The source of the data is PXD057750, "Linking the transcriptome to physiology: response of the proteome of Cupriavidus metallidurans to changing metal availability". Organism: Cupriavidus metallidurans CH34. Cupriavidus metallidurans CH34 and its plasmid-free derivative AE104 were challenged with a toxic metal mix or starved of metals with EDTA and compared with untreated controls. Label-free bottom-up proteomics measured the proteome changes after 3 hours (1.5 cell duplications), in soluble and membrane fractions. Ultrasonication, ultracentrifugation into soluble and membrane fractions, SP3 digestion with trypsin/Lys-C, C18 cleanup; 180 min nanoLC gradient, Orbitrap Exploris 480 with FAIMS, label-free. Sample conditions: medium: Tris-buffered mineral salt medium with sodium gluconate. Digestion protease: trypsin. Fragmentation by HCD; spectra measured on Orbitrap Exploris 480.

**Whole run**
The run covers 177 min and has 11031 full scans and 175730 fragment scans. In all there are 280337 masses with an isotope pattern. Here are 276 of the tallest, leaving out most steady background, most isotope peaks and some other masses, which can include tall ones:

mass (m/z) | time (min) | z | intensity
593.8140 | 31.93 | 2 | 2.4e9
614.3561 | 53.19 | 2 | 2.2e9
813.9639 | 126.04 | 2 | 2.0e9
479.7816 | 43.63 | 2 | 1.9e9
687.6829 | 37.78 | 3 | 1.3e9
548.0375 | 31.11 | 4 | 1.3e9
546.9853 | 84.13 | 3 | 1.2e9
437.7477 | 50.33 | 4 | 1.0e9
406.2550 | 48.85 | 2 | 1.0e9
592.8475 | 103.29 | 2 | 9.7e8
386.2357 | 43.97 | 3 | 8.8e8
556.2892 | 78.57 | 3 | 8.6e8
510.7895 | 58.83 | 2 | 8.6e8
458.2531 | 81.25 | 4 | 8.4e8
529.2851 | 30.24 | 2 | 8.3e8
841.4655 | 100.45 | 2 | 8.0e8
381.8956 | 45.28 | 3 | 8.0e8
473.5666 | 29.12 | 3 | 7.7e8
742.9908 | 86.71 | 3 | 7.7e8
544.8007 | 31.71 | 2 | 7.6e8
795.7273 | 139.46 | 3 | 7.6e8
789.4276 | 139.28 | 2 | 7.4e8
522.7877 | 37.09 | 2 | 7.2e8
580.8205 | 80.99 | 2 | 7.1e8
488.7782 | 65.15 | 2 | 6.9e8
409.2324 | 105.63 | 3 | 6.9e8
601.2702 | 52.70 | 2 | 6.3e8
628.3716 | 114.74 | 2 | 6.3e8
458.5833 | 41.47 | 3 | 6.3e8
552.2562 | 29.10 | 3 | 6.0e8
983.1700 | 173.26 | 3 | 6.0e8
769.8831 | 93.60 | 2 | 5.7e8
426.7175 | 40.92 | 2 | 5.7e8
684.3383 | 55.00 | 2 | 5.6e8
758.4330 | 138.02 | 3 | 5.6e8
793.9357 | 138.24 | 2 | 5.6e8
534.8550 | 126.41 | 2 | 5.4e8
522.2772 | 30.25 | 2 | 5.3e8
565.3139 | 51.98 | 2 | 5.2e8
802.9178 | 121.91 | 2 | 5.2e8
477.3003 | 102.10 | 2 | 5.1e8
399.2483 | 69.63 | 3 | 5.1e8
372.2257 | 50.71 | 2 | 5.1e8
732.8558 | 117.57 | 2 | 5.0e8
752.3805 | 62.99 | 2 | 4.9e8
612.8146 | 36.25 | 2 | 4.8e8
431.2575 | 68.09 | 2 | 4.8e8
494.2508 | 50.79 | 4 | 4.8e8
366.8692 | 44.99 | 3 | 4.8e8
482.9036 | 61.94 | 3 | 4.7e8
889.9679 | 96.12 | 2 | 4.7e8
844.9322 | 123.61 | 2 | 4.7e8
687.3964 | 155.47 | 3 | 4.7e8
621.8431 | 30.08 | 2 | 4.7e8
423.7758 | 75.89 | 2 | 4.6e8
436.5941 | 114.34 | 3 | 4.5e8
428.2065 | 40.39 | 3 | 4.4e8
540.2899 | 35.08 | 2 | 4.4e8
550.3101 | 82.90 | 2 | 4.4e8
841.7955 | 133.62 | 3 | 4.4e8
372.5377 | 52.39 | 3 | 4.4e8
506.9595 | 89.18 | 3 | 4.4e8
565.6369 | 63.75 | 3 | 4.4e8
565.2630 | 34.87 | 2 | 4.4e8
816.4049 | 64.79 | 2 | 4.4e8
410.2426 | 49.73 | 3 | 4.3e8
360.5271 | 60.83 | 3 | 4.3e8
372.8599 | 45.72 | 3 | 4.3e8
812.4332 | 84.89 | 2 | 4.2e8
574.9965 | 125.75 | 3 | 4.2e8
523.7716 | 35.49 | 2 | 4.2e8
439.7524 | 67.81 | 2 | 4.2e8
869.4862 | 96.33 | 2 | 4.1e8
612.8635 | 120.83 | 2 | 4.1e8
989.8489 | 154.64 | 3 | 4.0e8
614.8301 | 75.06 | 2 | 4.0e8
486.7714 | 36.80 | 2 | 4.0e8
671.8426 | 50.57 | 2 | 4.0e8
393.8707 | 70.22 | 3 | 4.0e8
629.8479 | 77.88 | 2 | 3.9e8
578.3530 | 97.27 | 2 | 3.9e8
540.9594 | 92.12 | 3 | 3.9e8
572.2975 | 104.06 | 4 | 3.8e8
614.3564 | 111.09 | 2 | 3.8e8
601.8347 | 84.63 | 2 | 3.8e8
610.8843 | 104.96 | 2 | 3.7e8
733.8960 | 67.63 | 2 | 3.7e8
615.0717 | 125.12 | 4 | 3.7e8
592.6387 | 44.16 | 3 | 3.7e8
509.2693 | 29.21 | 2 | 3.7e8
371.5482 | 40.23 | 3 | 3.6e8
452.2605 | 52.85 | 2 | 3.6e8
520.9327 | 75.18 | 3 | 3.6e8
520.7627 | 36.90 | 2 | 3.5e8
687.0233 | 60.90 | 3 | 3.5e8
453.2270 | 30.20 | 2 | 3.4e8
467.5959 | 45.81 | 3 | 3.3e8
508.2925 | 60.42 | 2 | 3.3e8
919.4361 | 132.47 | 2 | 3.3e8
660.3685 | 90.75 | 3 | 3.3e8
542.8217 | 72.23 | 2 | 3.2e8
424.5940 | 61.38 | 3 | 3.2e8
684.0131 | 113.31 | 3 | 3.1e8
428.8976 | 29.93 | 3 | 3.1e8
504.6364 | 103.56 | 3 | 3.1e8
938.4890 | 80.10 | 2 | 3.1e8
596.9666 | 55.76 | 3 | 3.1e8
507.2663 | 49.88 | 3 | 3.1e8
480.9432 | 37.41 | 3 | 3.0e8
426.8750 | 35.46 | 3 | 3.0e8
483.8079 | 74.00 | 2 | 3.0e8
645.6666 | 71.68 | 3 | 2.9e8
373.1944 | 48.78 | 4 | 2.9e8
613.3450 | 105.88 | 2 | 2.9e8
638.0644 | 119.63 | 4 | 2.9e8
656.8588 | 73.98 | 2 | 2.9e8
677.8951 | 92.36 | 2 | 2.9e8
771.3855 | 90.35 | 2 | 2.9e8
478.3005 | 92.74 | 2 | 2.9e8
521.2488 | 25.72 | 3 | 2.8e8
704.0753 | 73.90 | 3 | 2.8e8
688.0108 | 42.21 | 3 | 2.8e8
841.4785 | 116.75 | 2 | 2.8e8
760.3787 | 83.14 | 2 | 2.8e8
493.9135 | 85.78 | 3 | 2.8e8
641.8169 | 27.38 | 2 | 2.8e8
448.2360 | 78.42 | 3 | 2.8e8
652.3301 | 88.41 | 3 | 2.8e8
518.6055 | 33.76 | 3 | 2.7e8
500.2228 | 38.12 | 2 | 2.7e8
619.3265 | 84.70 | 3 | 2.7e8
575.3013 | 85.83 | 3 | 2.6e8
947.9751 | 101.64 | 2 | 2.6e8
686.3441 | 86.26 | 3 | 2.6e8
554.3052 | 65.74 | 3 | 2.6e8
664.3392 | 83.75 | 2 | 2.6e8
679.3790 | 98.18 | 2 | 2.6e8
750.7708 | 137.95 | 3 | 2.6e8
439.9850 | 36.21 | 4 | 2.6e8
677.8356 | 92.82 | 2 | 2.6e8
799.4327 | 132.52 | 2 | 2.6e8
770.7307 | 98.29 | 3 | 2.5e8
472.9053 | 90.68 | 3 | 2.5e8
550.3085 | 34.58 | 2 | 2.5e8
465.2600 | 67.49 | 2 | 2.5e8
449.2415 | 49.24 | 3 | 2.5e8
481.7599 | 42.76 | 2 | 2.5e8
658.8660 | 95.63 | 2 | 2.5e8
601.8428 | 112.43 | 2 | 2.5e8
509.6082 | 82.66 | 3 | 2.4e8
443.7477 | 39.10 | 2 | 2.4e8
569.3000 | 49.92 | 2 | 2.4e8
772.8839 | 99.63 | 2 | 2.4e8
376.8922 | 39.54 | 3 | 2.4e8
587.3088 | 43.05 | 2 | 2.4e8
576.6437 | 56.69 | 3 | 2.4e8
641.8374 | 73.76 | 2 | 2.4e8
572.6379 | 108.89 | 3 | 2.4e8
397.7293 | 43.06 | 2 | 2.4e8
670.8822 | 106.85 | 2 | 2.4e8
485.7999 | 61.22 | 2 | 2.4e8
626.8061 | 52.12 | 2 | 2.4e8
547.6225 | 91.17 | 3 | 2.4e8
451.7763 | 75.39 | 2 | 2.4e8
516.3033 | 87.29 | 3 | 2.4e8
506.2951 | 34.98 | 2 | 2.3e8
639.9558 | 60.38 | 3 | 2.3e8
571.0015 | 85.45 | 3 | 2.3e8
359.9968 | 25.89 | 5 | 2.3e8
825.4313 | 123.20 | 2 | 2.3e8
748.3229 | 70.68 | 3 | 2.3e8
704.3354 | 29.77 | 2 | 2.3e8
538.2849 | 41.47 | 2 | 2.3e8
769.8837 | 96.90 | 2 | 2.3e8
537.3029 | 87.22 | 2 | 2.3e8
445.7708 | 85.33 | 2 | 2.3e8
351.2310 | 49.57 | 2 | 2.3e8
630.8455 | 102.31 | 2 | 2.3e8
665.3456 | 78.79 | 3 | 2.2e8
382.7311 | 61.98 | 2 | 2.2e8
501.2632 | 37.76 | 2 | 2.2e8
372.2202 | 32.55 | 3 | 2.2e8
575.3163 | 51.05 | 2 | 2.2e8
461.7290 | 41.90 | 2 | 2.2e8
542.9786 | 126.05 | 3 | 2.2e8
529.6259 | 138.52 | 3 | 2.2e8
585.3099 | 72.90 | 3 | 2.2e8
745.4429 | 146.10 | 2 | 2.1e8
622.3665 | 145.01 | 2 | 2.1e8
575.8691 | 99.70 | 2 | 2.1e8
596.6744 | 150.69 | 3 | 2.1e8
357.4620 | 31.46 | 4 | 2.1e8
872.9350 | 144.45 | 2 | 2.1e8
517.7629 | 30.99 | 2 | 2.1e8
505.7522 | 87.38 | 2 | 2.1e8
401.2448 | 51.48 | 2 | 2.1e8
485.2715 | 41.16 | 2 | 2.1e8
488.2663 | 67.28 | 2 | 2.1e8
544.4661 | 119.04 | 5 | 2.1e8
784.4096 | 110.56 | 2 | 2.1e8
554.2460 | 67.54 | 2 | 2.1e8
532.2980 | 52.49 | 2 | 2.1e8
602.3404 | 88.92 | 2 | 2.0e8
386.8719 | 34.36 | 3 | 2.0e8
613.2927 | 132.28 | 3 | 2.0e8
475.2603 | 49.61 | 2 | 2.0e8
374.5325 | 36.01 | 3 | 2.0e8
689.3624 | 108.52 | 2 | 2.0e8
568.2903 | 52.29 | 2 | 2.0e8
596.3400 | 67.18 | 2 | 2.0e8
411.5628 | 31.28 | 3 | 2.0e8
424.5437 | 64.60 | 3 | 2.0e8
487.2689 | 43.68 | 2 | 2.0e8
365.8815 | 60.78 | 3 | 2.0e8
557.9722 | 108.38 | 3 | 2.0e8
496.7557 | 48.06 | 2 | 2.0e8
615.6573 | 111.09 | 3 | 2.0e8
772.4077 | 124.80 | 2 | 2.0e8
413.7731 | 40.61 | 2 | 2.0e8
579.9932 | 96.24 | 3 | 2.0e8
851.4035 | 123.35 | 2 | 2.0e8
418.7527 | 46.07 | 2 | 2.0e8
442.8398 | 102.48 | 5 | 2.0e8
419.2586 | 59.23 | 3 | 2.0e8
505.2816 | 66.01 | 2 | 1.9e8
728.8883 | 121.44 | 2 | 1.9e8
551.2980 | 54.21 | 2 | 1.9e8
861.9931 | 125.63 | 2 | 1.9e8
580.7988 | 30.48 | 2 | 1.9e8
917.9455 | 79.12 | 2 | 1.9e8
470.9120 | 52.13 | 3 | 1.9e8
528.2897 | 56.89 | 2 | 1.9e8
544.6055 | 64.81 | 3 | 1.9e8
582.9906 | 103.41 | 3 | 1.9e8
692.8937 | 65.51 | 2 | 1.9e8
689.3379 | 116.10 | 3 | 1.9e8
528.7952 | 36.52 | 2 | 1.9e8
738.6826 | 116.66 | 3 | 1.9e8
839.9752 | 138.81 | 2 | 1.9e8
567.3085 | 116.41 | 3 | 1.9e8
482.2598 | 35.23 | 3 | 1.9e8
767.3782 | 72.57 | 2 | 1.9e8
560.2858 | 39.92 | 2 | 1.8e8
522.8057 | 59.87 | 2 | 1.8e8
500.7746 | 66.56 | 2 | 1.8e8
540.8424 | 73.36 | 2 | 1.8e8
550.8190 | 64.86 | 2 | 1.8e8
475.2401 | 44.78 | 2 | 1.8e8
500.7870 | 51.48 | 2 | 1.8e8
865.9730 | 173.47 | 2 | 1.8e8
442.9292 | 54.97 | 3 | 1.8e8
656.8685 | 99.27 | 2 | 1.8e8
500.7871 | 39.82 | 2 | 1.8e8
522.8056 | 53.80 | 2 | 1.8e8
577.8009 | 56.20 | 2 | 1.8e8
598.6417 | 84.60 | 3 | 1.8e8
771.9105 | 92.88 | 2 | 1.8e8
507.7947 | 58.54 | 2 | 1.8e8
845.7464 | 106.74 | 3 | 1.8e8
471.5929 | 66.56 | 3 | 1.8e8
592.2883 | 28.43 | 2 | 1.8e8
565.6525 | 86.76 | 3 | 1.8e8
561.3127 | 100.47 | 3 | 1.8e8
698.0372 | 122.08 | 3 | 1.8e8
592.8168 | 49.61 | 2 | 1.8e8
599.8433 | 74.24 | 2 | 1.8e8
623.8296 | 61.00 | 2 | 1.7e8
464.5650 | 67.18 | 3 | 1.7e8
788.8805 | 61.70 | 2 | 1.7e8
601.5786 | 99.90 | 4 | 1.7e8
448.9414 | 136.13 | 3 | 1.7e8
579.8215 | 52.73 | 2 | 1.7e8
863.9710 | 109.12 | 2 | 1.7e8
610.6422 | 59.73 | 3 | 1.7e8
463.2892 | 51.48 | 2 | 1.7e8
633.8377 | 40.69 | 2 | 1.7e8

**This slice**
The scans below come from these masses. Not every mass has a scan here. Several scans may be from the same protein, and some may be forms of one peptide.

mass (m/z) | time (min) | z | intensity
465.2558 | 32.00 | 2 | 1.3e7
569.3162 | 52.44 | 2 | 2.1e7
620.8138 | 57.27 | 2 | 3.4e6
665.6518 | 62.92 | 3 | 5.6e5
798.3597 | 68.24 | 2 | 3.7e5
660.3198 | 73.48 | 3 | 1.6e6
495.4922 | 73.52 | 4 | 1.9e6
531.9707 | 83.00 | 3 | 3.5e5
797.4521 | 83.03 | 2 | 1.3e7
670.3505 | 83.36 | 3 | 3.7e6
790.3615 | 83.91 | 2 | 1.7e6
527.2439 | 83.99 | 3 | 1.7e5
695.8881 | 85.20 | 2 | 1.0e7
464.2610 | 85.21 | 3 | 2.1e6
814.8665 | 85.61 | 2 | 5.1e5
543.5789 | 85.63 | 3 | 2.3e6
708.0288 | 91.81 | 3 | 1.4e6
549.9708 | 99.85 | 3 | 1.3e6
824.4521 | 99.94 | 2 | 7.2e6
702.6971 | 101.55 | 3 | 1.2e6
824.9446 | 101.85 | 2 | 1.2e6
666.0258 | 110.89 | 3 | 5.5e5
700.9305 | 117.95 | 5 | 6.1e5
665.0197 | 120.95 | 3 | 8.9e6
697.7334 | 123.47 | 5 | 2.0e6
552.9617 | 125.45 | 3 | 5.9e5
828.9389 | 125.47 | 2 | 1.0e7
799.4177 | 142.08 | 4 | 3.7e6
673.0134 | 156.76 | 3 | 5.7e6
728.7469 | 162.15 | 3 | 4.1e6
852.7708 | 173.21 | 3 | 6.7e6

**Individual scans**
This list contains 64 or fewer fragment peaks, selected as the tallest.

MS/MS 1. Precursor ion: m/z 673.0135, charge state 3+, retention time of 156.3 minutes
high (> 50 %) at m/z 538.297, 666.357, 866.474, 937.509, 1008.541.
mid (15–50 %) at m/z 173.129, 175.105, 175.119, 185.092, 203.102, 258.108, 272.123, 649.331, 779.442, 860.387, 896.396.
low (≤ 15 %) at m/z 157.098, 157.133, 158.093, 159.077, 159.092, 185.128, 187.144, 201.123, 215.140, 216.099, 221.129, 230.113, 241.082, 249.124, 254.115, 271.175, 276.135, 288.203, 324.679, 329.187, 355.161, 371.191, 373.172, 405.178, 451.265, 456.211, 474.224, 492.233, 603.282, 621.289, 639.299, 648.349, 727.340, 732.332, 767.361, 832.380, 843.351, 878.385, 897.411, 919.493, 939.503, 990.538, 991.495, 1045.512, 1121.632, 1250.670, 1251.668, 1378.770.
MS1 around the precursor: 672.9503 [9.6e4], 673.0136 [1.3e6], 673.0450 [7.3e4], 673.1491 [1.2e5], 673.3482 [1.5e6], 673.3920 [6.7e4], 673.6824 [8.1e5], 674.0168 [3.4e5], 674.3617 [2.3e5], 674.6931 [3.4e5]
Interpretation: TTSTTFQELAASIQSYLR
Match confidence: firm
Fragment assignments: 157.13 [internal LA-CO], 158.09 [y1-NH3], 159.08 [internal AS], 173.13 [internal SI-CO], 175.11 [a2], 175.12 [y1], 185.09 [b2-H2O], 185.13 [internal LA], 201.12 [internal SI], 203.10 [b2], 216.10 [internal QS], 221.13 [internal TF-CO], 230.11 [internal AAS], 249.12 [internal TF], 258.11 [internal QE], 271.18 [y2-NH3], 272.12 [b3-H2O], 276.14 [internal FQ], 288.20 [y2], 324.68 [y5-H2O²⁺], 371.19 [internal QEL], 373.17 [b4-H2O], 405.18 [internal FQE], 451.27 [y3], 474.22 [b5-H2O], 492.23 [b5], 538.30 [y4], 621.29 [b6-H2O], 639.30 [b6], 648.35 [y5-H2O], 649.33 [y5-NH3], 666.36 [y5], 767.36 [b7], 779.44 [y6], 866.47 [y7], 878.39 [b8-H2O], 896.40 [b8], 919.49 [y8-H2O], 937.51 [y8], 990.54 [y9-H2O], 1008.54 [y9], 1121.63 [y10], 1250.67 [y11], 1251.67 [y11 isotope]

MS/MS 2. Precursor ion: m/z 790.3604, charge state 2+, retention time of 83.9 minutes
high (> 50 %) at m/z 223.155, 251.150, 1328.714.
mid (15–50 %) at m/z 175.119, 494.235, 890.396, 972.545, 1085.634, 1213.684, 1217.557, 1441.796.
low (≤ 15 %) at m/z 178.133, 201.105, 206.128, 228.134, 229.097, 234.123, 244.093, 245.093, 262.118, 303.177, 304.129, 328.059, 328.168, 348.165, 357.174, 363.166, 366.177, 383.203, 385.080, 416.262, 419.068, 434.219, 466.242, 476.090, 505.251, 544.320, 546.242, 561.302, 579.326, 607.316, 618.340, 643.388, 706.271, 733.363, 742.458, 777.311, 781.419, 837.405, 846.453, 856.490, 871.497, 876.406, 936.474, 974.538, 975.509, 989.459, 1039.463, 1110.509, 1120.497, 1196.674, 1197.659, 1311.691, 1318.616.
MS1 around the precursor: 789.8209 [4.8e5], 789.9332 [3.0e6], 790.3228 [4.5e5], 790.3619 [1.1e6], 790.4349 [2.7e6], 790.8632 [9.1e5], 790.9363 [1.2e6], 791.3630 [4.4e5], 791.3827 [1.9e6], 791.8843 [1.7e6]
Interpretation: NFTPMVIAC[Carbamidomethyl]PGC[Carbamidomethyl]GR
Match confidence: firm
Fragment assignments: 175.12 [y1], 234.12 [a2], 245.09 [b2-NH3], 262.12 [b2], 363.17 [b3], 546.24 [y5], 706.27 [y6], 777.31 [y7], 890.40 [y8], 989.46 [y9], 1120.50 [y10], 1217.56 [y11], 1318.62 [y12]

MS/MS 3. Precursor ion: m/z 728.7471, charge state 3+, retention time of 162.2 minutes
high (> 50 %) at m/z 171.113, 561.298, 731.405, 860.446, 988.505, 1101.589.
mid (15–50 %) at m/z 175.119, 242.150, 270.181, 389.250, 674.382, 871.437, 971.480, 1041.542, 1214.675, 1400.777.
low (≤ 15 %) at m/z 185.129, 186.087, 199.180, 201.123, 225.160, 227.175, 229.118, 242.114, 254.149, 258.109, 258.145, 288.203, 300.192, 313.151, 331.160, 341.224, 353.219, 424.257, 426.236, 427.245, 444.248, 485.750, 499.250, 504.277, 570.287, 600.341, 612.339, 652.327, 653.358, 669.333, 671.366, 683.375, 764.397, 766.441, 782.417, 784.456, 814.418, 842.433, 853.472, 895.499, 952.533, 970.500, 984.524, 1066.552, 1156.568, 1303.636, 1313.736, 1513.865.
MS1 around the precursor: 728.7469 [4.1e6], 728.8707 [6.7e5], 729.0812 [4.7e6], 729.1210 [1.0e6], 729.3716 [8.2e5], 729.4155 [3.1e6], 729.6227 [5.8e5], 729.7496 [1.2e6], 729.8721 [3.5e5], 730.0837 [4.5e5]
Interpretation: GIVASTAALSVLLQEGIGDTIR
Match confidence: firm
Fragment assignments: 171.11 [b2], 175.12 [y1], 185.13 [internal AL], 199.18 [internal LL-CO], 201.12 [internal LS], 227.18 [internal LL], 242.15 [internal LQ], 258.11 [internal QE], 258.15 [internal VAS], 270.18 [b3], 288.20 [y2], 300.19 [internal LSV], 331.16 [internal ASTA], 389.25 [y3], 485.75 [y9-H2O²⁺], 504.28 [y4], 561.30 [y5], 600.34 [b7], 653.36 [b8-H2O], 671.37 [b8], 674.38 [y6], 731.41 [y7], 766.44 [b9-H2O], 784.46 [b9], 842.43 [y8-H2O], 853.47 [b10-H2O], 860.45 [y8], 970.50 [y9-H2O], 971.48 [y9-NH3], 988.51 [y9], 1101.59 [y10], 1214.68 [y11], 1313.74 [y12], 1400.78 [y13], 1513.87 [y14]
Probable co-eluting peptide: GAGPALSDLIAGQVDLMFDGLGSSSQHIR (4+), giving 186.09 [b3], 814.42 [y7], 871.44 [y8], 984.52 [y9], 1041.54 [y10], 1156.57 [y11], 1303.64 [y12]

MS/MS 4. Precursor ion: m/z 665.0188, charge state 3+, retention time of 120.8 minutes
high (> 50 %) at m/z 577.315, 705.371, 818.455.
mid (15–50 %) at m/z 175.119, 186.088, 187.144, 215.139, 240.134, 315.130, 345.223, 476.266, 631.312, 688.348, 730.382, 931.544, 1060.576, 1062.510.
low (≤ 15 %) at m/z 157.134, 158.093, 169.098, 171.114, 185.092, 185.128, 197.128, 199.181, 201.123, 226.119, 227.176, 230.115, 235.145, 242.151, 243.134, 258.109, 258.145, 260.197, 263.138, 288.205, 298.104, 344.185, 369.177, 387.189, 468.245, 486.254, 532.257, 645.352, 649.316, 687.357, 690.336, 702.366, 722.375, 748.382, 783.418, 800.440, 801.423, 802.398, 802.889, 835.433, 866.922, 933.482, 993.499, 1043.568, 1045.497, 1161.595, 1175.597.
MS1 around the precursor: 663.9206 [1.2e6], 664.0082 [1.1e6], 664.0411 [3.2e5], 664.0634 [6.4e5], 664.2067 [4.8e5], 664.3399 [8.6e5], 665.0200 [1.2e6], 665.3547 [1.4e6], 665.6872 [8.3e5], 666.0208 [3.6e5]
Interpretation: EKEVYVGQEILQTMGLR
Match confidence: firm
Fragment assignments: 158.09 [y1-NH3], 171.11 [internal GL], 175.12 [y1], 185.09 [b3-H2O²⁺], 186.09 [internal GQ], 199.18 [internal IL-CO], 215.14 [internal EI-CO], 227.18 [internal IL], 230.12 [internal QT], 235.15 [internal VY-CO], 240.13 [b2-H2O], 242.15 [internal LQ], 243.13 [internal EI], 258.11 [internal QE], 258.15 [b2], 263.14 [internal VY], 288.21 [y2], 315.13 [internal GQE], 344.19 [y6-H2O²⁺], 345.22 [y3], 369.18 [b3-H2O], 387.19 [b3], 468.25 [b4-H2O], 476.27 [y4], 486.25 [b4], 577.32 [y5], 631.31 [b5-H2O], 649.32 [b5], 687.36 [y6-H2O], 688.35 [y6-NH3], 705.37 [y6], 730.38 [b6-H2O], 748.38 [b6], 800.44 [y7-H2O], 801.42 [y7-NH3], 818.46 [y7], 931.54 [y8], 933.48 [b8], 1043.57 [y9-NH3], 1045.50 [b9-NH3], 1060.58 [y9], 1062.51 [b9], 1175.60 [b10]

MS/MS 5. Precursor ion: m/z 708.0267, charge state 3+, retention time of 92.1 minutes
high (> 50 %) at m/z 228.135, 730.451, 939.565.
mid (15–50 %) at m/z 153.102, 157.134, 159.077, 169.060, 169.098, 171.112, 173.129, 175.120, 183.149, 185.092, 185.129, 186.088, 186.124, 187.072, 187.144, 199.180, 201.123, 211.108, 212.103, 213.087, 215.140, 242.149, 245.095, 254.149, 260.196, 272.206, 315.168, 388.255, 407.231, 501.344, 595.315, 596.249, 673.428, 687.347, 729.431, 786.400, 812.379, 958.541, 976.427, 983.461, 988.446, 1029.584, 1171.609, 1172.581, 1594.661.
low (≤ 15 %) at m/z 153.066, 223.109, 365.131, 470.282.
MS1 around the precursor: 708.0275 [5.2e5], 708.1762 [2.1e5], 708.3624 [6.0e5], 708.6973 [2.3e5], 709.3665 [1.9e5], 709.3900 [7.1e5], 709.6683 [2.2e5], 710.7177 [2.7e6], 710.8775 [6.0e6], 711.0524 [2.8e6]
Interpretation: VQSM[Oxidation]TNTDTVDAIGTAIQIK
Match confidence: good
Fragment assignments: 211.11 [b2-NH3], 228.14 [b2], 242.15 [internal AIG], 260.20 [y2], 315.17 [b3], 388.26 [y3], 501.34 [y4], 673.43 [y6], 730.45 [y7], 1029.58 [y10]

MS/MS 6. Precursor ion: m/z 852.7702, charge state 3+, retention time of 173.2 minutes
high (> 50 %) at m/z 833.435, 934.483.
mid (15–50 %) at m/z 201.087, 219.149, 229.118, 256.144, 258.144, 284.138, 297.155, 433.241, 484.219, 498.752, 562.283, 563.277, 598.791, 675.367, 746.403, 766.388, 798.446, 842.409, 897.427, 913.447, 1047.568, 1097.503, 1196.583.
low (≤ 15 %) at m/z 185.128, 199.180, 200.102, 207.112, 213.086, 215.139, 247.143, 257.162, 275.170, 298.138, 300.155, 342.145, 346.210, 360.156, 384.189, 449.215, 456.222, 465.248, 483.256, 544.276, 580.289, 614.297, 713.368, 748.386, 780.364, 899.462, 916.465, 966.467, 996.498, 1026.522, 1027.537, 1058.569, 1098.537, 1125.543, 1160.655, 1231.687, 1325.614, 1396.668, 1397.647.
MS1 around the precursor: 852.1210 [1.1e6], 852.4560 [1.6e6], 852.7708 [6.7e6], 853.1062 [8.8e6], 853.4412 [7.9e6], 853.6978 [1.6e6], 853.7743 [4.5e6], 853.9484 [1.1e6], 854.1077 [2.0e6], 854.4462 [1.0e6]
Interpretation: AEPWPAQSVMVEALITSAIESAQK
Match confidence: firm
Fragment assignments: 185.13 [internal AL], 200.10 [internal AQ], 201.09 [b2], 215.14 [internal IT], 229.12 [internal VE], 256.14 [internal PW-CO], 257.16 [y2-H2O], 258.14 [y2-NH3], 275.17 [y2], 284.14 [internal PW], 297.16 [internal PAQ], 298.14 [b3], 300.16 [internal VEA], 342.15 [internal MVE-H2O], 346.21 [y3], 360.16 [internal MVE], 384.19 [internal PAQS], 433.24 [y4], 456.22 [a4], 483.26 [internal PAQSV], 484.22 [b4], 544.28 [y5-H2O], 562.28 [y5], 580.29 [internal PWPAQ], 614.30 [internal PAQSVM], 675.37 [y6], 746.40 [y7], 780.36 [b7], 833.44 [y8], 916.47 [y9-H2O], 934.48 [y9], 966.47 [b9], 1047.57 [y10], 1097.50 [b10], 1160.66 [y11], 1196.58 [b11], 1231.69 [y12], 1325.61 [b12], 1396.67 [b13]

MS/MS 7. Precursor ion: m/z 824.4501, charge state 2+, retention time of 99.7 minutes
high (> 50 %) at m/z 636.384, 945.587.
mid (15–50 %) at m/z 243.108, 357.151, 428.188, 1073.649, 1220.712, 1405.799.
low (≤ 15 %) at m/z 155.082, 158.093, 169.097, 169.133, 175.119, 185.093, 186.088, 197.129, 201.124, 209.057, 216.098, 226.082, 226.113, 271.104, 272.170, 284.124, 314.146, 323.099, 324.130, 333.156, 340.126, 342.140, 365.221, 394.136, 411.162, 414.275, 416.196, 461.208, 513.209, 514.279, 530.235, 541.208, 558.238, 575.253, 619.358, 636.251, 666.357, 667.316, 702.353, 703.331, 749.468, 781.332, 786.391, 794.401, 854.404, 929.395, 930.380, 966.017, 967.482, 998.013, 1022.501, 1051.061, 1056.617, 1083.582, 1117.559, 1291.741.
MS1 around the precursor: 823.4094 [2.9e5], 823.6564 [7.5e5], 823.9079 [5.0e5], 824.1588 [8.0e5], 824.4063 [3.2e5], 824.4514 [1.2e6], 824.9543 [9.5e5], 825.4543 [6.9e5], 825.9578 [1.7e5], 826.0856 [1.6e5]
Interpretation: NQNAFQPVIPGPLPR
Match confidence: firm
Fragment assignments: 155.08 [internal PG], 158.09 [y1-NH3], 169.13 [internal PV-CO], 175.12 [y1], 186.09 [internal NA], 197.13 [internal PV], 226.08 [b2-NH3], 243.11 [b2], 272.17 [y2], 314.15 [internal QNA], 333.16 [internal NAF], 340.13 [b3-NH3], 357.15 [b3], 365.22 [internal IPGP], 411.16 [b4-NH3], 428.19 [b4], 558.24 [b5-NH3], 575.25 [b5], 619.36 [y6-NH3], 636.38 [y6], 749.47 [y7], 945.59 [y9], 1056.62 [y10-NH3], 1073.65 [y10], 1220.71 [y11], 1291.74 [y12], 1405.80 [y13]

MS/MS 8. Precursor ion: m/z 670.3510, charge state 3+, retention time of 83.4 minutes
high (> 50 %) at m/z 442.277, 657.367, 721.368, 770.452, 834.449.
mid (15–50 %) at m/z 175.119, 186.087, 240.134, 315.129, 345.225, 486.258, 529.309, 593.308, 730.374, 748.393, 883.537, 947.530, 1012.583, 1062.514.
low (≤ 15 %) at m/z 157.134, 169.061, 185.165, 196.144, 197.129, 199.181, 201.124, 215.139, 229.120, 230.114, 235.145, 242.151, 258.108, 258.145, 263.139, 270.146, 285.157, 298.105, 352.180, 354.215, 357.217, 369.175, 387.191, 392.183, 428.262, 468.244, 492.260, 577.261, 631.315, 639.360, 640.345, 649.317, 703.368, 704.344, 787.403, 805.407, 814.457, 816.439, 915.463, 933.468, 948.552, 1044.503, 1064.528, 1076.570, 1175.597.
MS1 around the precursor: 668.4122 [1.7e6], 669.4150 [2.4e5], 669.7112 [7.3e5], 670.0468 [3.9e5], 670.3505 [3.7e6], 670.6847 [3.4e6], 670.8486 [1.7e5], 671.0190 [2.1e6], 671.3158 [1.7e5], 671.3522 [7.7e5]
Relative to scan 4, the neutral mass is about 16.00 Da heavier. Recurring here: that scan's b4, b5, b6, b8, b9, b10, y1 and y3. Moved by the same mass: that scan's y4 to 492.26, y5 to 593.31, y6 to 721.37, y7 to 834.45, y8 to 947.53.
Interpretation: EKEVYVGQEILQTM[Oxidation]GLR
Match confidence: firm
Fragment assignments: 175.12 [y1], 186.09 [internal GQ], 201.12 [internal EV-CO], 229.12 [internal EV], 230.11 [internal QT], 235.15 [internal VY-CO], 240.13 [b2-H2O], 242.15 [internal LQ], 258.11 [internal QE], 258.15 [b2], 263.14 [internal VY], 285.16 [internal VGQ], 315.13 [internal GQE], 345.23 [y3], 352.18 [y6-H2O²⁺], 369.18 [b3-H2O], 387.19 [b3], 392.18 [internal EVY], 428.26 [y4-CH4SO], 468.24 [b4-H2O], 486.26 [b4], 492.26 [y4], 529.31 [y5-CH4SO], 593.31 [y5], 631.32 [b5-H2O], 649.32 [b5], 657.37 [y6-CH4SO], 704.34 [y6-NH3], 721.37 [y6], 730.37 [b6-H2O], 748.39 [b6], 770.45 [y7-CH4SO], 787.40 [b7-H2O], 805.41 [b7], 816.44 [y7-H2O], 834.45 [y7], 883.54 [y8-CH4SO], 915.46 [b8-H2O], 933.47 [b8], 947.53 [y8], 1012.58 [y9-CH4SO], 1044.50 [b9-H2O], 1062.51 [b9], 1076.57 [y9], 1175.60 [b10]

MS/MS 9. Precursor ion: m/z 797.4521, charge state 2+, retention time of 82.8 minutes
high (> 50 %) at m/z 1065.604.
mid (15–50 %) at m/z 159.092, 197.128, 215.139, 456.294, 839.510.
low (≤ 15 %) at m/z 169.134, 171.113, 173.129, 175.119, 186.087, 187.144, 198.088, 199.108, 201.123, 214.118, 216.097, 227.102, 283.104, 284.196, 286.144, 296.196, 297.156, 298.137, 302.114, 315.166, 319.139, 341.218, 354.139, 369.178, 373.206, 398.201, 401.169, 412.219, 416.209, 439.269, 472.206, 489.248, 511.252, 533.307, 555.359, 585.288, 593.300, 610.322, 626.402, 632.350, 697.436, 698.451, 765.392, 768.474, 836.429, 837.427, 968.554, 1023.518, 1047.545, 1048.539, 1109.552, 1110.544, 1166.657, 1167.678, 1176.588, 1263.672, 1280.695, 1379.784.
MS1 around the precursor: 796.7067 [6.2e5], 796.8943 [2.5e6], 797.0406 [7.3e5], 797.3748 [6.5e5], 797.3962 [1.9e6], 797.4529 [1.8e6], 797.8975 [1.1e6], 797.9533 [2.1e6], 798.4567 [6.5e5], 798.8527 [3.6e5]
Interpretation: ITVNTPEAAAAVPAIR
Match confidence: firm
Fragment assignments: 171.11 [internal AV], 173.13 [internal TV-CO], 175.12 [y1], 187.14 [a2], 197.13 [b2-H2O], 198.09 [internal NT-H2O], 199.11 [internal TP], 201.12 [internal TV], 214.12 [internal VN], 215.14 [b2], 216.10 [internal NT], 227.10 [internal PE], 296.20 [b3-H2O], 297.16 [internal TVN-H2O], 315.17 [internal TVN], 369.18 [internal PEAA], 412.22 [internal VNTP], 439.27 [y4-NH3], 456.29 [y4], 511.25 [internal PEAAAA], 533.31 [y11²⁺], 555.36 [y5], 626.40 [y6], 697.44 [y7], 768.47 [y8], 839.51 [y9], 968.55 [y10], 1065.60 [y11], 1166.66 [y12], 1263.67 [y13-NH3], 1280.70 [y13]

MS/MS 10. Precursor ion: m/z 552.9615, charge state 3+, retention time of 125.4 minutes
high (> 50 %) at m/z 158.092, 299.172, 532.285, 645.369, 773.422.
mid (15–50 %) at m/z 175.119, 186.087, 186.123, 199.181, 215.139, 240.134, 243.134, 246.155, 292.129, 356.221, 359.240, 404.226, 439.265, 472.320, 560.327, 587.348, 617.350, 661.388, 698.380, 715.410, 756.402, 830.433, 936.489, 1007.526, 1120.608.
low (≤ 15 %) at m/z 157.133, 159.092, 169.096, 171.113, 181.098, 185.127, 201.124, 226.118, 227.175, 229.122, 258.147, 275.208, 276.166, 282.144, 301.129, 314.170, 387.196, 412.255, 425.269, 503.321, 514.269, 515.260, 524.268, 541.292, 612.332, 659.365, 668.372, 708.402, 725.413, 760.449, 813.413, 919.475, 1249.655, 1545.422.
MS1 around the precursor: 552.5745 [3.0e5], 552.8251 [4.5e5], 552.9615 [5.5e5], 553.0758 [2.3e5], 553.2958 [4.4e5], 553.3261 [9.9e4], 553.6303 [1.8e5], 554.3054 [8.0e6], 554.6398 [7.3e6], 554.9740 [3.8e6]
Interpretation: IGVNWGSLDQDLLAR
Match confidence: firm
Fragment assignments: 158.09 [y1-NH3], 159.09 [imm W], 171.11 [b2], 175.12 [y1], 240.13 [internal GSL-H2O], 246.16 [y2], 258.15 [internal GSL], 359.24 [y3], 472.32 [y4], 587.35 [y5], 698.38 [y6-NH3], 715.41 [y6], 813.41 [y7-NH3], 830.43 [y7]

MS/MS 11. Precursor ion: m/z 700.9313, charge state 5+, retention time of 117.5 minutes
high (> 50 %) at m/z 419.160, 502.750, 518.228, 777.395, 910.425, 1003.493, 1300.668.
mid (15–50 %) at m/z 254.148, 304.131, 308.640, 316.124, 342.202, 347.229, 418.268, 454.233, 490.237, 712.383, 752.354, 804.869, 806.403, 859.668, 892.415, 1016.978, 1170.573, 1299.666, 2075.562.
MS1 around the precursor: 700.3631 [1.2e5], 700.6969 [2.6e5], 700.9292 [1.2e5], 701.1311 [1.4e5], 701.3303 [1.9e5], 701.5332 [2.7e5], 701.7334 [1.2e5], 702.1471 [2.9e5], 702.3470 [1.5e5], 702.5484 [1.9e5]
Interpretation: M[Oxidation]GVDVPLVGDFHYN[Deamidated]GHTLLHDYPEC[Carbamidomethyl]AQALSK
Match confidence: tentative
Fragment assignments: 304.13 [b3], 347.23 [y3], 418.27 [y4], 419.16 [b4], 454.23 [b5-CH4SO], 490.24 [a5], 518.23 [b5], 777.40 [y7], 1003.49 [y9]

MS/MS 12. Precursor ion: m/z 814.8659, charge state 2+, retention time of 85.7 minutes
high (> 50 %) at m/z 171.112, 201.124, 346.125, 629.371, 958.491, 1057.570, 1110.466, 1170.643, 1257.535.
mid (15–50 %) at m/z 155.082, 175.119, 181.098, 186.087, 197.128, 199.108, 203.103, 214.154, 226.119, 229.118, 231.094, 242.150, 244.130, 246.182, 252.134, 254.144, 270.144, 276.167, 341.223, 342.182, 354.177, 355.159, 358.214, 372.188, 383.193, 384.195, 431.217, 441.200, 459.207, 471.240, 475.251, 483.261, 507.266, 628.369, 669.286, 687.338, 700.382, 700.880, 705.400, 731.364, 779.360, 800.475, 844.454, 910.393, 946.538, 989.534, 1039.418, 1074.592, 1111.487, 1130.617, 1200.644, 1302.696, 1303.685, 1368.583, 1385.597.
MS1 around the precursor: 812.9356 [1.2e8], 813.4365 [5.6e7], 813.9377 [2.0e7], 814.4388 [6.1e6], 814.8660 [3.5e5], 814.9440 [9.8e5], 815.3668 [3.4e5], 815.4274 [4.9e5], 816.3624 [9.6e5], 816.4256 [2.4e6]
Interpretation: DKQFAEMIEMAC[Carbamidomethyl]R
Match confidence: firm
Fragment assignments: 175.12 [y1], 226.12 [b2-H2O], 244.13 [b2], 354.18 [b3-H2O], 355.16 [b3-NH3], 372.19 [b3], 779.36 [y6], 910.39 [y7], 1039.42 [y8], 1110.47 [y9], 1257.54 [y10], 1368.58 [y11-NH3], 1385.60 [y11]

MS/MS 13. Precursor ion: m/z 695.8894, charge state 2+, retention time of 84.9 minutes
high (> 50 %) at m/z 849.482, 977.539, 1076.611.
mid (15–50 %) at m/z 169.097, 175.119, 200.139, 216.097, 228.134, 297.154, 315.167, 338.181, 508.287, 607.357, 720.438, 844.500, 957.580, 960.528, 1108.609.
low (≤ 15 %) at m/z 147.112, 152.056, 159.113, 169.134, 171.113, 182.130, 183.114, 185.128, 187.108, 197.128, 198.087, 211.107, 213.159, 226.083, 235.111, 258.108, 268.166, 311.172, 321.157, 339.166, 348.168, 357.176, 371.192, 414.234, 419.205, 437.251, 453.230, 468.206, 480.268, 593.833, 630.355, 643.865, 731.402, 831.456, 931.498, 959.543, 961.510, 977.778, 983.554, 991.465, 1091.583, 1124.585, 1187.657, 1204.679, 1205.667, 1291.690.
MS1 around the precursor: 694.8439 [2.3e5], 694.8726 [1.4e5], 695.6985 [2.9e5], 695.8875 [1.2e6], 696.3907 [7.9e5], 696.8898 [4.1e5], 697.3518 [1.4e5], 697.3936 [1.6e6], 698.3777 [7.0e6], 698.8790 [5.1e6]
Interpretation: VSQVQELVAVYR
Match confidence: firm
Fragment assignments: 159.11 [a2], 169.10 [b2-H2O], 171.11 [internal VA], 175.12 [y1], 187.11 [b2], 198.09 [internal SQ-H2O], 200.14 [internal QV-CO], 213.16 [internal LV], 216.10 [internal SQ], 228.13 [internal QV], 258.11 [internal QE], 297.15 [b3-H2O], 315.17 [b3], 321.16 [y2-NH3], 338.18 [y2], 339.17 [internal VQE-H2O], 357.18 [internal VQE], 371.19 [internal QEL], 414.23 [b4], 437.25 [y3], 480.27 [y8-H2O²⁺], 508.29 [y4], 593.83 [y10-H2O²⁺], 607.36 [y5], 720.44 [y6], 849.48 [y7], 977.54 [y8], 1076.61 [y9], 1204.68 [y10], 1291.69 [y11]

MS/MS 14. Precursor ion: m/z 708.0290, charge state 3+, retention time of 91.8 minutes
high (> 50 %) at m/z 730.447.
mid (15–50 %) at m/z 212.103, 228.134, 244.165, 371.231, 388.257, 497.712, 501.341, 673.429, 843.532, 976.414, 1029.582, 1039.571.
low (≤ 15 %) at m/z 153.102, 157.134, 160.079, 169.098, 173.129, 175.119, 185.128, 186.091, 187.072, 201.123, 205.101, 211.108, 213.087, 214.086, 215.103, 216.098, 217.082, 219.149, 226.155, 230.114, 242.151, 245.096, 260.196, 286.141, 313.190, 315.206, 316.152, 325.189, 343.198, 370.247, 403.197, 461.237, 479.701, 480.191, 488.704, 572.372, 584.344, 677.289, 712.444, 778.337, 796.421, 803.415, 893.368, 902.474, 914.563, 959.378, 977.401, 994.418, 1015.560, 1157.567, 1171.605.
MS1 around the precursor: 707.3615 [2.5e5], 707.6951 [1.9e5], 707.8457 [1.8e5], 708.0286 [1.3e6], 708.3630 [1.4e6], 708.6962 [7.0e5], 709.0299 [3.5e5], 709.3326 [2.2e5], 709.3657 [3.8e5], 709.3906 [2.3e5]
The same precursor as scan 5 and at about the same time. The peaks in common include scan 5's b2, y2, y3, y4, y6, y7 and y10.
Interpretation: VQSM[Oxidation]TNTDTVDAIGTAIQIK
Match confidence: firm
Fragment assignments: 157.13 [internal AI-CO], 173.13 [internal TV-CO], 185.13 [internal AI], 187.07 [internal DA], 201.12 [internal TV], 211.11 [b2-NH3], 212.10 [internal GTA-H2O], 215.10 [internal VD], 216.10 [internal QS], 217.08 [internal TD], 228.13 [b2], 230.11 [internal GTA], 242.15 [internal IQ], 260.20 [y2], 286.14 [internal VDA], 313.19 [internal AIQ], 316.15 [internal DTV], 343.20 [internal AIGT], 370.25 [y3-H2O], 371.23 [y3-NH3], 388.26 [y3], 501.34 [y4], 572.37 [y5], 673.43 [y6], 677.29 [b6], 712.44 [y7-H2O], 730.45 [y7], 778.34 [b7], 843.53 [y8], 893.37 [b8], 914.56 [y9], 976.41 [b9-H2O], 977.40 [b9-NH3], 994.42 [b9], 1029.58 [y10]

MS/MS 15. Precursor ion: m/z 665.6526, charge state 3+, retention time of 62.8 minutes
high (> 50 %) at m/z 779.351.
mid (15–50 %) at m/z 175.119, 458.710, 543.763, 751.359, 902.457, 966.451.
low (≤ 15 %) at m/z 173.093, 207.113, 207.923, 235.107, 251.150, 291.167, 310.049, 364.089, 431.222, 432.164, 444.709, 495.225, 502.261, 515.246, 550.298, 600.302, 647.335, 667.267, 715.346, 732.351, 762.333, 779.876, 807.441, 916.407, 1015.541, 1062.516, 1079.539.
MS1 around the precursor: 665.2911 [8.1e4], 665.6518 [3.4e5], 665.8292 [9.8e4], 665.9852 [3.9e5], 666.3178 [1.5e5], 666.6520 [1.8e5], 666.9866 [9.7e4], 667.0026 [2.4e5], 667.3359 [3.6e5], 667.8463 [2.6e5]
Interpretation: RC[Carbamidomethyl]DYALHLGLTEAGM[Oxidation]GSK
Match confidence: firm
Fragment assignments: 207.11 [internal YA-CO], 235.11 [internal YA], 251.15 [internal LH], 291.17 [y3], 431.22 [y5-CH4SO], 432.16 [b3], 458.71 [b7²⁺], 495.23 [y5], 502.26 [y6-CH4SO], 515.25 [b8²⁺], 543.76 [b9²⁺], 600.30 [b10²⁺], 715.35 [b12²⁺], 732.35 [y8-CH4SO], 751.36 [a6], 762.33 [b6-NH3], 779.35 [b6], 902.46 [y10-CH4SO], 916.41 [b7], 966.45 [y10], 1015.54 [y11-CH4SO], 1062.52 [y11-NH3], 1079.54 [y11]

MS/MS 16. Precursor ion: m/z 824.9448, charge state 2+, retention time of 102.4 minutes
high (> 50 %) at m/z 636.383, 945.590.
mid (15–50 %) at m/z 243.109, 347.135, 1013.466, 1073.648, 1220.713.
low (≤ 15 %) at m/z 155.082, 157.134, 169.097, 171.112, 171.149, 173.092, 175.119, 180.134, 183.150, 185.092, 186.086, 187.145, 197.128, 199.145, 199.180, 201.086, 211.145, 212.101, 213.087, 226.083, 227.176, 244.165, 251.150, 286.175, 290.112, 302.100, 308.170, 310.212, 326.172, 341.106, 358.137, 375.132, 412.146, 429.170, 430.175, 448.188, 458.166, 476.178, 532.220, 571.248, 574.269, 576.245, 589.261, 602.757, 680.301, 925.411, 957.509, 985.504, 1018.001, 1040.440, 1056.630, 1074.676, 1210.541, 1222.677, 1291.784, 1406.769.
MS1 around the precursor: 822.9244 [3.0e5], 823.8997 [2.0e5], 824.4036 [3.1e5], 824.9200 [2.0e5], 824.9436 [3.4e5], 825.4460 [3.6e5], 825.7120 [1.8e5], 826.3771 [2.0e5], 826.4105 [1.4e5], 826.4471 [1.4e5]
Compared with scan 7, this peptide measures about 0.99 Da heavier. Shared peaks include scan 7's b2, y1, y6, y9, y10 and y11. Shifted by that mass: scan 7's b3 to 358.14, b4 to 429.17, b5 to 576.25, y13 to 1406.77.
Interpretation: NQN[Deamidated]AFQPVIPGPLPR
Match confidence: firm
Fragment assignments: 155.08 [internal PG], 175.12 [y1], 183.15 [internal IP-CO], 197.13 [internal PV], 211.15 [internal IP], 226.08 [b2-NH3], 243.11 [b2], 310.21 [internal PVI], 341.11 [b3-NH3], 358.14 [b3], 412.15 [b4-NH3], 429.17 [b4], 576.25 [b5], 636.38 [y6], 945.59 [y9], 1056.63 [y10-NH3], 1073.65 [y10], 1220.71 [y11], 1406.77 [y13]

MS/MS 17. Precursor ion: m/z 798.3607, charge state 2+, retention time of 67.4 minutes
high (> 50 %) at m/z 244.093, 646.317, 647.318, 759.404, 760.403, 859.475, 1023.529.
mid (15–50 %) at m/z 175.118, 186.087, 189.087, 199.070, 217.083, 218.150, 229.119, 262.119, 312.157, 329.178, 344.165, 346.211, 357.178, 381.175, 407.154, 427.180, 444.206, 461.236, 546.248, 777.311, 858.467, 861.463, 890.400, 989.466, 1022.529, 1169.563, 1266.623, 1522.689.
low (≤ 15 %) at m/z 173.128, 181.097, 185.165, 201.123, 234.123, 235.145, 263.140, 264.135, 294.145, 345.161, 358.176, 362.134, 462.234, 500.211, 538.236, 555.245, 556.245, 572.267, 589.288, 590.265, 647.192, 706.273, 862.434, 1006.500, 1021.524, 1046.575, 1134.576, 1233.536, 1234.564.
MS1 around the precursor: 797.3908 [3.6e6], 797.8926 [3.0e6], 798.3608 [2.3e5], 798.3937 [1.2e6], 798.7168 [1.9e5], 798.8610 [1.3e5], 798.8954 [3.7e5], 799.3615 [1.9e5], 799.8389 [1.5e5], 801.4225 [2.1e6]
Against scan 2, the neutral mass is about 16.00 Da heavier. Recurring here: that scan's b2, y1, y5, y6, y7, y8 and y9. Shifted by that mass: that scan's y11 to 1233.54.
Interpretation: NFTPM[Oxidation]VIAC[Carbamidomethyl]PGC[Carbamidomethyl]GR
Match confidence: good
Fragment assignments: 175.12 [y1], 234.12 [a2], 262.12 [b2], 546.25 [y5], 706.27 [y6], 777.31 [y7], 890.40 [y8], 989.47 [y9], 1233.54 [y11]
Probable co-eluting peptide: ESLDQYVIGQDQAK (2+), giving 217.08 [b2], 218.15 [y2], 346.21 [y3], 461.24 [y4], 646.32 [y6], 759.40 [y7], 858.47 [y8], 1021.52 [y9]

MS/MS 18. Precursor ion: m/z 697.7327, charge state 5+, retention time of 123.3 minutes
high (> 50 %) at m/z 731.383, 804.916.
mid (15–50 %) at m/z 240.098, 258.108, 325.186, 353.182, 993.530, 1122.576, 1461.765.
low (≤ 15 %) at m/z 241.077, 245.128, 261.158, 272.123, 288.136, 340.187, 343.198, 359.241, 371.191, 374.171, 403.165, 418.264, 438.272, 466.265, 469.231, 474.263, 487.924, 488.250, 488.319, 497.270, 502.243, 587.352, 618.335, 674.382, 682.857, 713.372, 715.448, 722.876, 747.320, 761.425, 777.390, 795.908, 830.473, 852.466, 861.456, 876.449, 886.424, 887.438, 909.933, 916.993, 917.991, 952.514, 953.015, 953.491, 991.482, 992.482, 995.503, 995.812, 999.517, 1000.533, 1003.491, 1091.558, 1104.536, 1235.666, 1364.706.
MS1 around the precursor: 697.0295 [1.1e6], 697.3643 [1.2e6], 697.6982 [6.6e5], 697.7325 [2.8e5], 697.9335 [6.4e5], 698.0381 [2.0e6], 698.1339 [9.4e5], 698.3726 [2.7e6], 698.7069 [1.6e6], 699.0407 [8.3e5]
Interpretation: MGVDVPLVGDFHYN[Deamidated]GHTLLHDYPEC[Carbamidomethyl]AQALSK
Match confidence: tentative
Fragment assignments: 288.14 [b3], 403.17 [b4], 418.26 [y4], 502.24 [y9²⁺], 777.39 [y7], 1003.49 [y9]

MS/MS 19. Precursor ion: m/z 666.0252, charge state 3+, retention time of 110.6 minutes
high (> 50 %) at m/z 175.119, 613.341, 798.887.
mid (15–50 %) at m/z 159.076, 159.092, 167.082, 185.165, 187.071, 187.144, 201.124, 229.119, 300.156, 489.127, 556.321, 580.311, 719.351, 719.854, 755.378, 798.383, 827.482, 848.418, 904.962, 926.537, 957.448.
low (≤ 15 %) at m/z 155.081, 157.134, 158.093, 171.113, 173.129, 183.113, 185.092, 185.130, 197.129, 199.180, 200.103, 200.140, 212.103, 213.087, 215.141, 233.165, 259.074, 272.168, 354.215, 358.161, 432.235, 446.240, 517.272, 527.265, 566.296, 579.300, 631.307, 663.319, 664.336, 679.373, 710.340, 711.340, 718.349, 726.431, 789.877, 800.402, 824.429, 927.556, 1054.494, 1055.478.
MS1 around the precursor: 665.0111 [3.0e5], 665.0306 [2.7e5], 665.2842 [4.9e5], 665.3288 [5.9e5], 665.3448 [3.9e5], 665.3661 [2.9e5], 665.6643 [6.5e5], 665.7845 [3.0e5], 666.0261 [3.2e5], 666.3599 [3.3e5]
Interpretation: QASVVWGDNIVTIGGGAPVR
Match confidence: good
Fragment assignments: 158.09 [y1-NH3], 159.09 [imm W], 175.12 [y1], 200.10 [b2], 354.22 [y3-NH3], 556.32 [y6], 613.34 [y7], 711.34 [b7-NH3], 726.43 [y8], 827.48 [y9], 926.54 [y10], 957.45 [b9]

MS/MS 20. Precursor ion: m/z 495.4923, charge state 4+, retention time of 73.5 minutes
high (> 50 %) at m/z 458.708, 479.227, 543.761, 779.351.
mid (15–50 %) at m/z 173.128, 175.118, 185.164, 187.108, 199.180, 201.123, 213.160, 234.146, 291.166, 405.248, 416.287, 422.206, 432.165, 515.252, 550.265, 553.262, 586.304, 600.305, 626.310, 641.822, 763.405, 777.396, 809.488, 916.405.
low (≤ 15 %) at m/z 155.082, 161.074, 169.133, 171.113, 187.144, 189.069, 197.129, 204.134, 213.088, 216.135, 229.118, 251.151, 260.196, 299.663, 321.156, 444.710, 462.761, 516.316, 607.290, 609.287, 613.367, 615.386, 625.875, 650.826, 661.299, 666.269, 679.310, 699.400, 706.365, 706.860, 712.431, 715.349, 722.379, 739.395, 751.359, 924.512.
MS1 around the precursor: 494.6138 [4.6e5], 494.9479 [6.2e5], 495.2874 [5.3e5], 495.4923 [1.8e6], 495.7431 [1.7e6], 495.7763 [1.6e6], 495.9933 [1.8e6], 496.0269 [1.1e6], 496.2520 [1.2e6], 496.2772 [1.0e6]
Compared with scan 15, this peptide measures about 16.00 Da lighter. The peaks in common include that scan's b6, b7, b7²⁺, b8²⁺, b9²⁺, b10²⁺, b12²⁺ and y3. Moved by the same mass: that scan's y5 to 479.23.
Interpretation: RC[Carbamidomethyl]DYALHLGLTEAGMGSK
Match confidence: firm
Fragment assignments: 161.07 [internal GM-CO], 171.11 [internal LG], 189.07 [internal GM], 216.14 [y2-H2O], 234.15 [y2], 251.15 [internal LH], 291.17 [y3], 422.21 [y4], 432.17 [b3], 458.71 [b7²⁺], 479.23 [y5], 515.25 [b8²⁺], 543.76 [b9²⁺], 550.27 [y6], 600.31 [b10²⁺], 641.82 [b11-H2O²⁺], 650.83 [b11²⁺], 661.30 [y7-H2O], 666.27 [b5], 679.31 [y7], 715.35 [b12²⁺], 751.36 [a6], 779.35 [b6], 916.41 [b7]

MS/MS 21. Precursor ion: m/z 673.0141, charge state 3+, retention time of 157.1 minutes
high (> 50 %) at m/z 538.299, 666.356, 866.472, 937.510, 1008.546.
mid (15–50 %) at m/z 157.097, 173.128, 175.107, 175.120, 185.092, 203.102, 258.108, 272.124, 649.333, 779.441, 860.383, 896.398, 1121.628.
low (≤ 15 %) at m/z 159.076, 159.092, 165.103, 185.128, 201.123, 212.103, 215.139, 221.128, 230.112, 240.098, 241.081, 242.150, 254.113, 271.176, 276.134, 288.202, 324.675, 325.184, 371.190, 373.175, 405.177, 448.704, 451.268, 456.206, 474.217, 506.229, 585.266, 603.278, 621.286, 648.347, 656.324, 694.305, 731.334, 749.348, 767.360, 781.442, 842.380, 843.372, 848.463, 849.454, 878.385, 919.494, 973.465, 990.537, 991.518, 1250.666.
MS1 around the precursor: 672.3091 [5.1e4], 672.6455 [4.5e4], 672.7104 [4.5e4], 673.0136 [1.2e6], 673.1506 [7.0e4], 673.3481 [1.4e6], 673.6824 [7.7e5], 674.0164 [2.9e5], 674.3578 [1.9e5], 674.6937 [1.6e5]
Same precursor as scan 1. Shared peaks include scan 1's y4, y5, y6, y7, y8, y9, y10 and y11.
Interpretation: TTSTTFQELAASIQSYLR
Match confidence: firm
Fragment assignments: 159.08 [internal AS], 173.13 [internal SI-CO], 175.11 [a2], 175.12 [y1], 185.09 [b2-H2O], 185.13 [internal LA], 201.12 [internal SI], 203.10 [b2], 212.10 [internal AAS-H2O], 230.11 [internal AAS], 240.10 [internal QE-H2O], 242.15 [internal IQ], 258.11 [internal QE], 271.18 [y2-NH3], 272.12 [b3-H2O], 276.13 [internal FQ], 288.20 [y2], 324.68 [y5-H2O²⁺], 371.19 [internal QEL], 373.18 [b4-H2O], 405.18 [internal FQE], 451.27 [y3], 474.22 [b5-H2O], 538.30 [y4], 621.29 [b6-H2O], 648.35 [y5-H2O], 649.33 [y5-NH3], 666.36 [y5], 749.35 [b7-H2O], 767.36 [b7], 779.44 [y6], 848.46 [y7-H2O], 849.45 [y7-NH3], 866.47 [y7], 878.39 [b8-H2O], 896.40 [b8], 919.49 [y8-H2O], 937.51 [y8], 990.54 [y9-H2O], 991.52 [y9-NH3], 1008.55 [y9], 1121.63 [y10], 1250.67 [y11]

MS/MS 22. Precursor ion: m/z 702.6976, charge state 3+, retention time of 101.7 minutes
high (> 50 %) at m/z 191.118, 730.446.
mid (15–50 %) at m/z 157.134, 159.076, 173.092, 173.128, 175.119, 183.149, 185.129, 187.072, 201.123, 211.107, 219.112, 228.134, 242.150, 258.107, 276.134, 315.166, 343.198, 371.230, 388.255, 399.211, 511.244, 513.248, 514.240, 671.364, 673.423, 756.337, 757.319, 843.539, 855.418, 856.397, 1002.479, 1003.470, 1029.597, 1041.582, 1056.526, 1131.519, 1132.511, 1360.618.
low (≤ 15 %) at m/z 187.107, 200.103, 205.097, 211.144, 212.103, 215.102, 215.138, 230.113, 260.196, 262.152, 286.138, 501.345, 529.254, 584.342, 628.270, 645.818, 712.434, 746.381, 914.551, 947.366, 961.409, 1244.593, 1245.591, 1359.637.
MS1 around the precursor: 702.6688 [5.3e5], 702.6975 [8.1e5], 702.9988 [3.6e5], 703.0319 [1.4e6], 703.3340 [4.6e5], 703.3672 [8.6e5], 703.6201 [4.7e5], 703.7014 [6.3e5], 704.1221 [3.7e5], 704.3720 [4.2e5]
Compared with scan 5, the neutral mass is about 15.99 Da lighter. Shared peaks include scan 5's b2, b3, y2, y3, y4, y6, y7 and y10.
Interpretation: VQSMTNTDTVDAIGTAIQIK
Match confidence: firm
Fragment assignments: 211.11 [b2-NH3], 212.10 [internal GTA-H2O], 228.13 [b2], 230.11 [internal GTA], 242.15 [internal AIG], 260.20 [y2], 286.14 [internal VDA], 315.17 [b3], 343.20 [internal AIGT], 371.23 [y3-NH3], 388.26 [y3], 501.35 [y4], 673.42 [y6], 712.43 [y7-H2O], 730.45 [y7], 843.54 [y8], 1029.60 [y10]
Probable co-eluting peptide: AFGEATGLDLEFVQDNHSR (3+), giving 175.12 [y1], 219.11 [b2], 262.15 [y2], 276.13 [b3], 399.21 [y3], 756.34 [y6], 1002.48 [y8], 1131.52 [y9], 1244.59 [y10], 1359.64 [y11]

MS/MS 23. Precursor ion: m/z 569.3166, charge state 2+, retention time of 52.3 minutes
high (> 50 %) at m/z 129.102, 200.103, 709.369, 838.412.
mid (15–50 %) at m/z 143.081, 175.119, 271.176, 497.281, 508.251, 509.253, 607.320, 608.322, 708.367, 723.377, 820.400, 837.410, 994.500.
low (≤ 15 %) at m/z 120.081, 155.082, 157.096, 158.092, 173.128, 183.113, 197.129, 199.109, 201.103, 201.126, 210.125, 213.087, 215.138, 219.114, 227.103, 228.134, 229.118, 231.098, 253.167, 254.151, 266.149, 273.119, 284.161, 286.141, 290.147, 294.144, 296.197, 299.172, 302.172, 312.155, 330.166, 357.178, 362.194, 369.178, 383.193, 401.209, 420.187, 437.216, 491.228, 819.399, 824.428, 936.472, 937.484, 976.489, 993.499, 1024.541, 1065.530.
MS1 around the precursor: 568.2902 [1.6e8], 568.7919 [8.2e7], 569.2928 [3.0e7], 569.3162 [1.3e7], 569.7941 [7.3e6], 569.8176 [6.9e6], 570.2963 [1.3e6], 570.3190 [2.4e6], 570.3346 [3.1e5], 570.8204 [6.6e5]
Interpretation: ISLTPEPGAPR
Match confidence: fair
Fragment assignments: 158.09 [y1-NH3], 173.13 [a2], 175.12 [y1], 183.11 [b2-H2O], 201.13 [b2], 296.20 [b3-H2O], 362.19 [y7²⁺], 497.28 [y5], 608.32 [y6-H2O], 723.38 [y7], 824.43 [y8], 1024.54 [y10]
Probable co-eluting peptide: AAGVETVAFDR (2+), giving 143.08 [b2], 200.10 [b3], 290.15 [y2], 299.17 [b4], 437.22 [y3], 508.25 [y4], 607.32 [y5], 708.37 [y6], 837.41 [y7], 936.47 [y8], 993.50 [y9]

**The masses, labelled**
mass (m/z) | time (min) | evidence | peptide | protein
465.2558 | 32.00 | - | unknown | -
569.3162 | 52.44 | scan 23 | ISLTPEPGAPR (uncertain) | ispG, if the peptide is right
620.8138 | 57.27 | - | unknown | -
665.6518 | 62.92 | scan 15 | RC[Carbamidomethyl]DYALHLGLTEAGM[Oxidation]GSK | ispG
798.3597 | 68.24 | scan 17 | NFTPM[Oxidation]VIAC[Carbamidomethyl]PGC[Carbamidomethyl]GR | ispG
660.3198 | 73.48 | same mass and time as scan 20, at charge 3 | RC[Carbamidomethyl]DYALHLGLTEAGMGSK | ispG
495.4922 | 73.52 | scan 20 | RC[Carbamidomethyl]DYALHLGLTEAGMGSK | ispG
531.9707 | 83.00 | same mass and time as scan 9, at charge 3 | ITVNTPEAAAAVPAIR | ispG
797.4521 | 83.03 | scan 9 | ITVNTPEAAAAVPAIR | ispG
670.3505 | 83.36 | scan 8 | EKEVYVGQEILQTM[Oxidation]GLR | ispG
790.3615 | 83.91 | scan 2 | NFTPMVIAC[Carbamidomethyl]PGC[Carbamidomethyl]GR | ispG
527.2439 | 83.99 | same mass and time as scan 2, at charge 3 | NFTPMVIAC[Carbamidomethyl]PGC[Carbamidomethyl]GR | ispG
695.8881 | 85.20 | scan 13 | VSQVQELVAVYR | ispG
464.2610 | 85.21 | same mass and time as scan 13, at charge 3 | VSQVQELVAVYR | ispG
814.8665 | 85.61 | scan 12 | DKQFAEMIEMAC[Carbamidomethyl]R | ispG
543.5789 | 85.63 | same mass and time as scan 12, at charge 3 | DKQFAEMIEMAC[Carbamidomethyl]R | ispG
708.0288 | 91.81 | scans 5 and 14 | VQSM[Oxidation]TNTDTVDAIGTAIQIK | ispG
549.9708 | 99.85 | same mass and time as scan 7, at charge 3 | NQNAFQPVIPGPLPR | ispG
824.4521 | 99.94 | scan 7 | NQNAFQPVIPGPLPR | ispG
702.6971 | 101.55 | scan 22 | VQSMTNTDTVDAIGTAIQIK | ispG
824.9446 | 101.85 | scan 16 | NQN[Deamidated]AFQPVIPGPLPR | ispG
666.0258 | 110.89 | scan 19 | QASVVWGDNIVTIGGGAPVR | ispG
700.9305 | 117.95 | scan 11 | M[Oxidation]GVDVPLVGDFHYN[Deamidated]GHTLLHDYPEC[Carbamidomethyl]AQALSK (uncertain) | ispG, if the peptide is right
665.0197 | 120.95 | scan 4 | EKEVYVGQEILQTMGLR | ispG
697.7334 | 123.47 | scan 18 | MGVDVPLVGDFHYN[Deamidated]GHTLLHDYPEC[Carbamidomethyl]AQALSK (only a guess) | ispG, if the peptide is right
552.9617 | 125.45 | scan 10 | IGVNWGSLDQDLLAR | ispG
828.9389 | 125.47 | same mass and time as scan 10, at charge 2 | IGVNWGSLDQDLLAR | ispG
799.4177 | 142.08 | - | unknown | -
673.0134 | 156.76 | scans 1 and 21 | TTSTTFQELAASIQSYLR | ispG
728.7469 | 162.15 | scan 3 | GIVASTAALSVLLQEGIGDTIR | ispG
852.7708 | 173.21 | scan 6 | AEPWPAQSVMVEALITSAIESAQK | ispG

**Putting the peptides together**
- Scans 1, 2, 3, 4, 5, 6, 7, 8, 9, 10, 12, 13, 14, 15, 16, 17, 19, 20, 21 and 22: 13 peptides of 4-hydroxy-3-methylbut-2-en-1-yl diphosphate synthase (flavodoxin) (ispG, Q1LLJ1). These scans cover residues 2-16, 21-60, 72-87, 138-150, 157-171, 180-203, 220-231, 236-275 and 287-335 of its 430 residues. Scans 11, 18 and 23 may belong here too.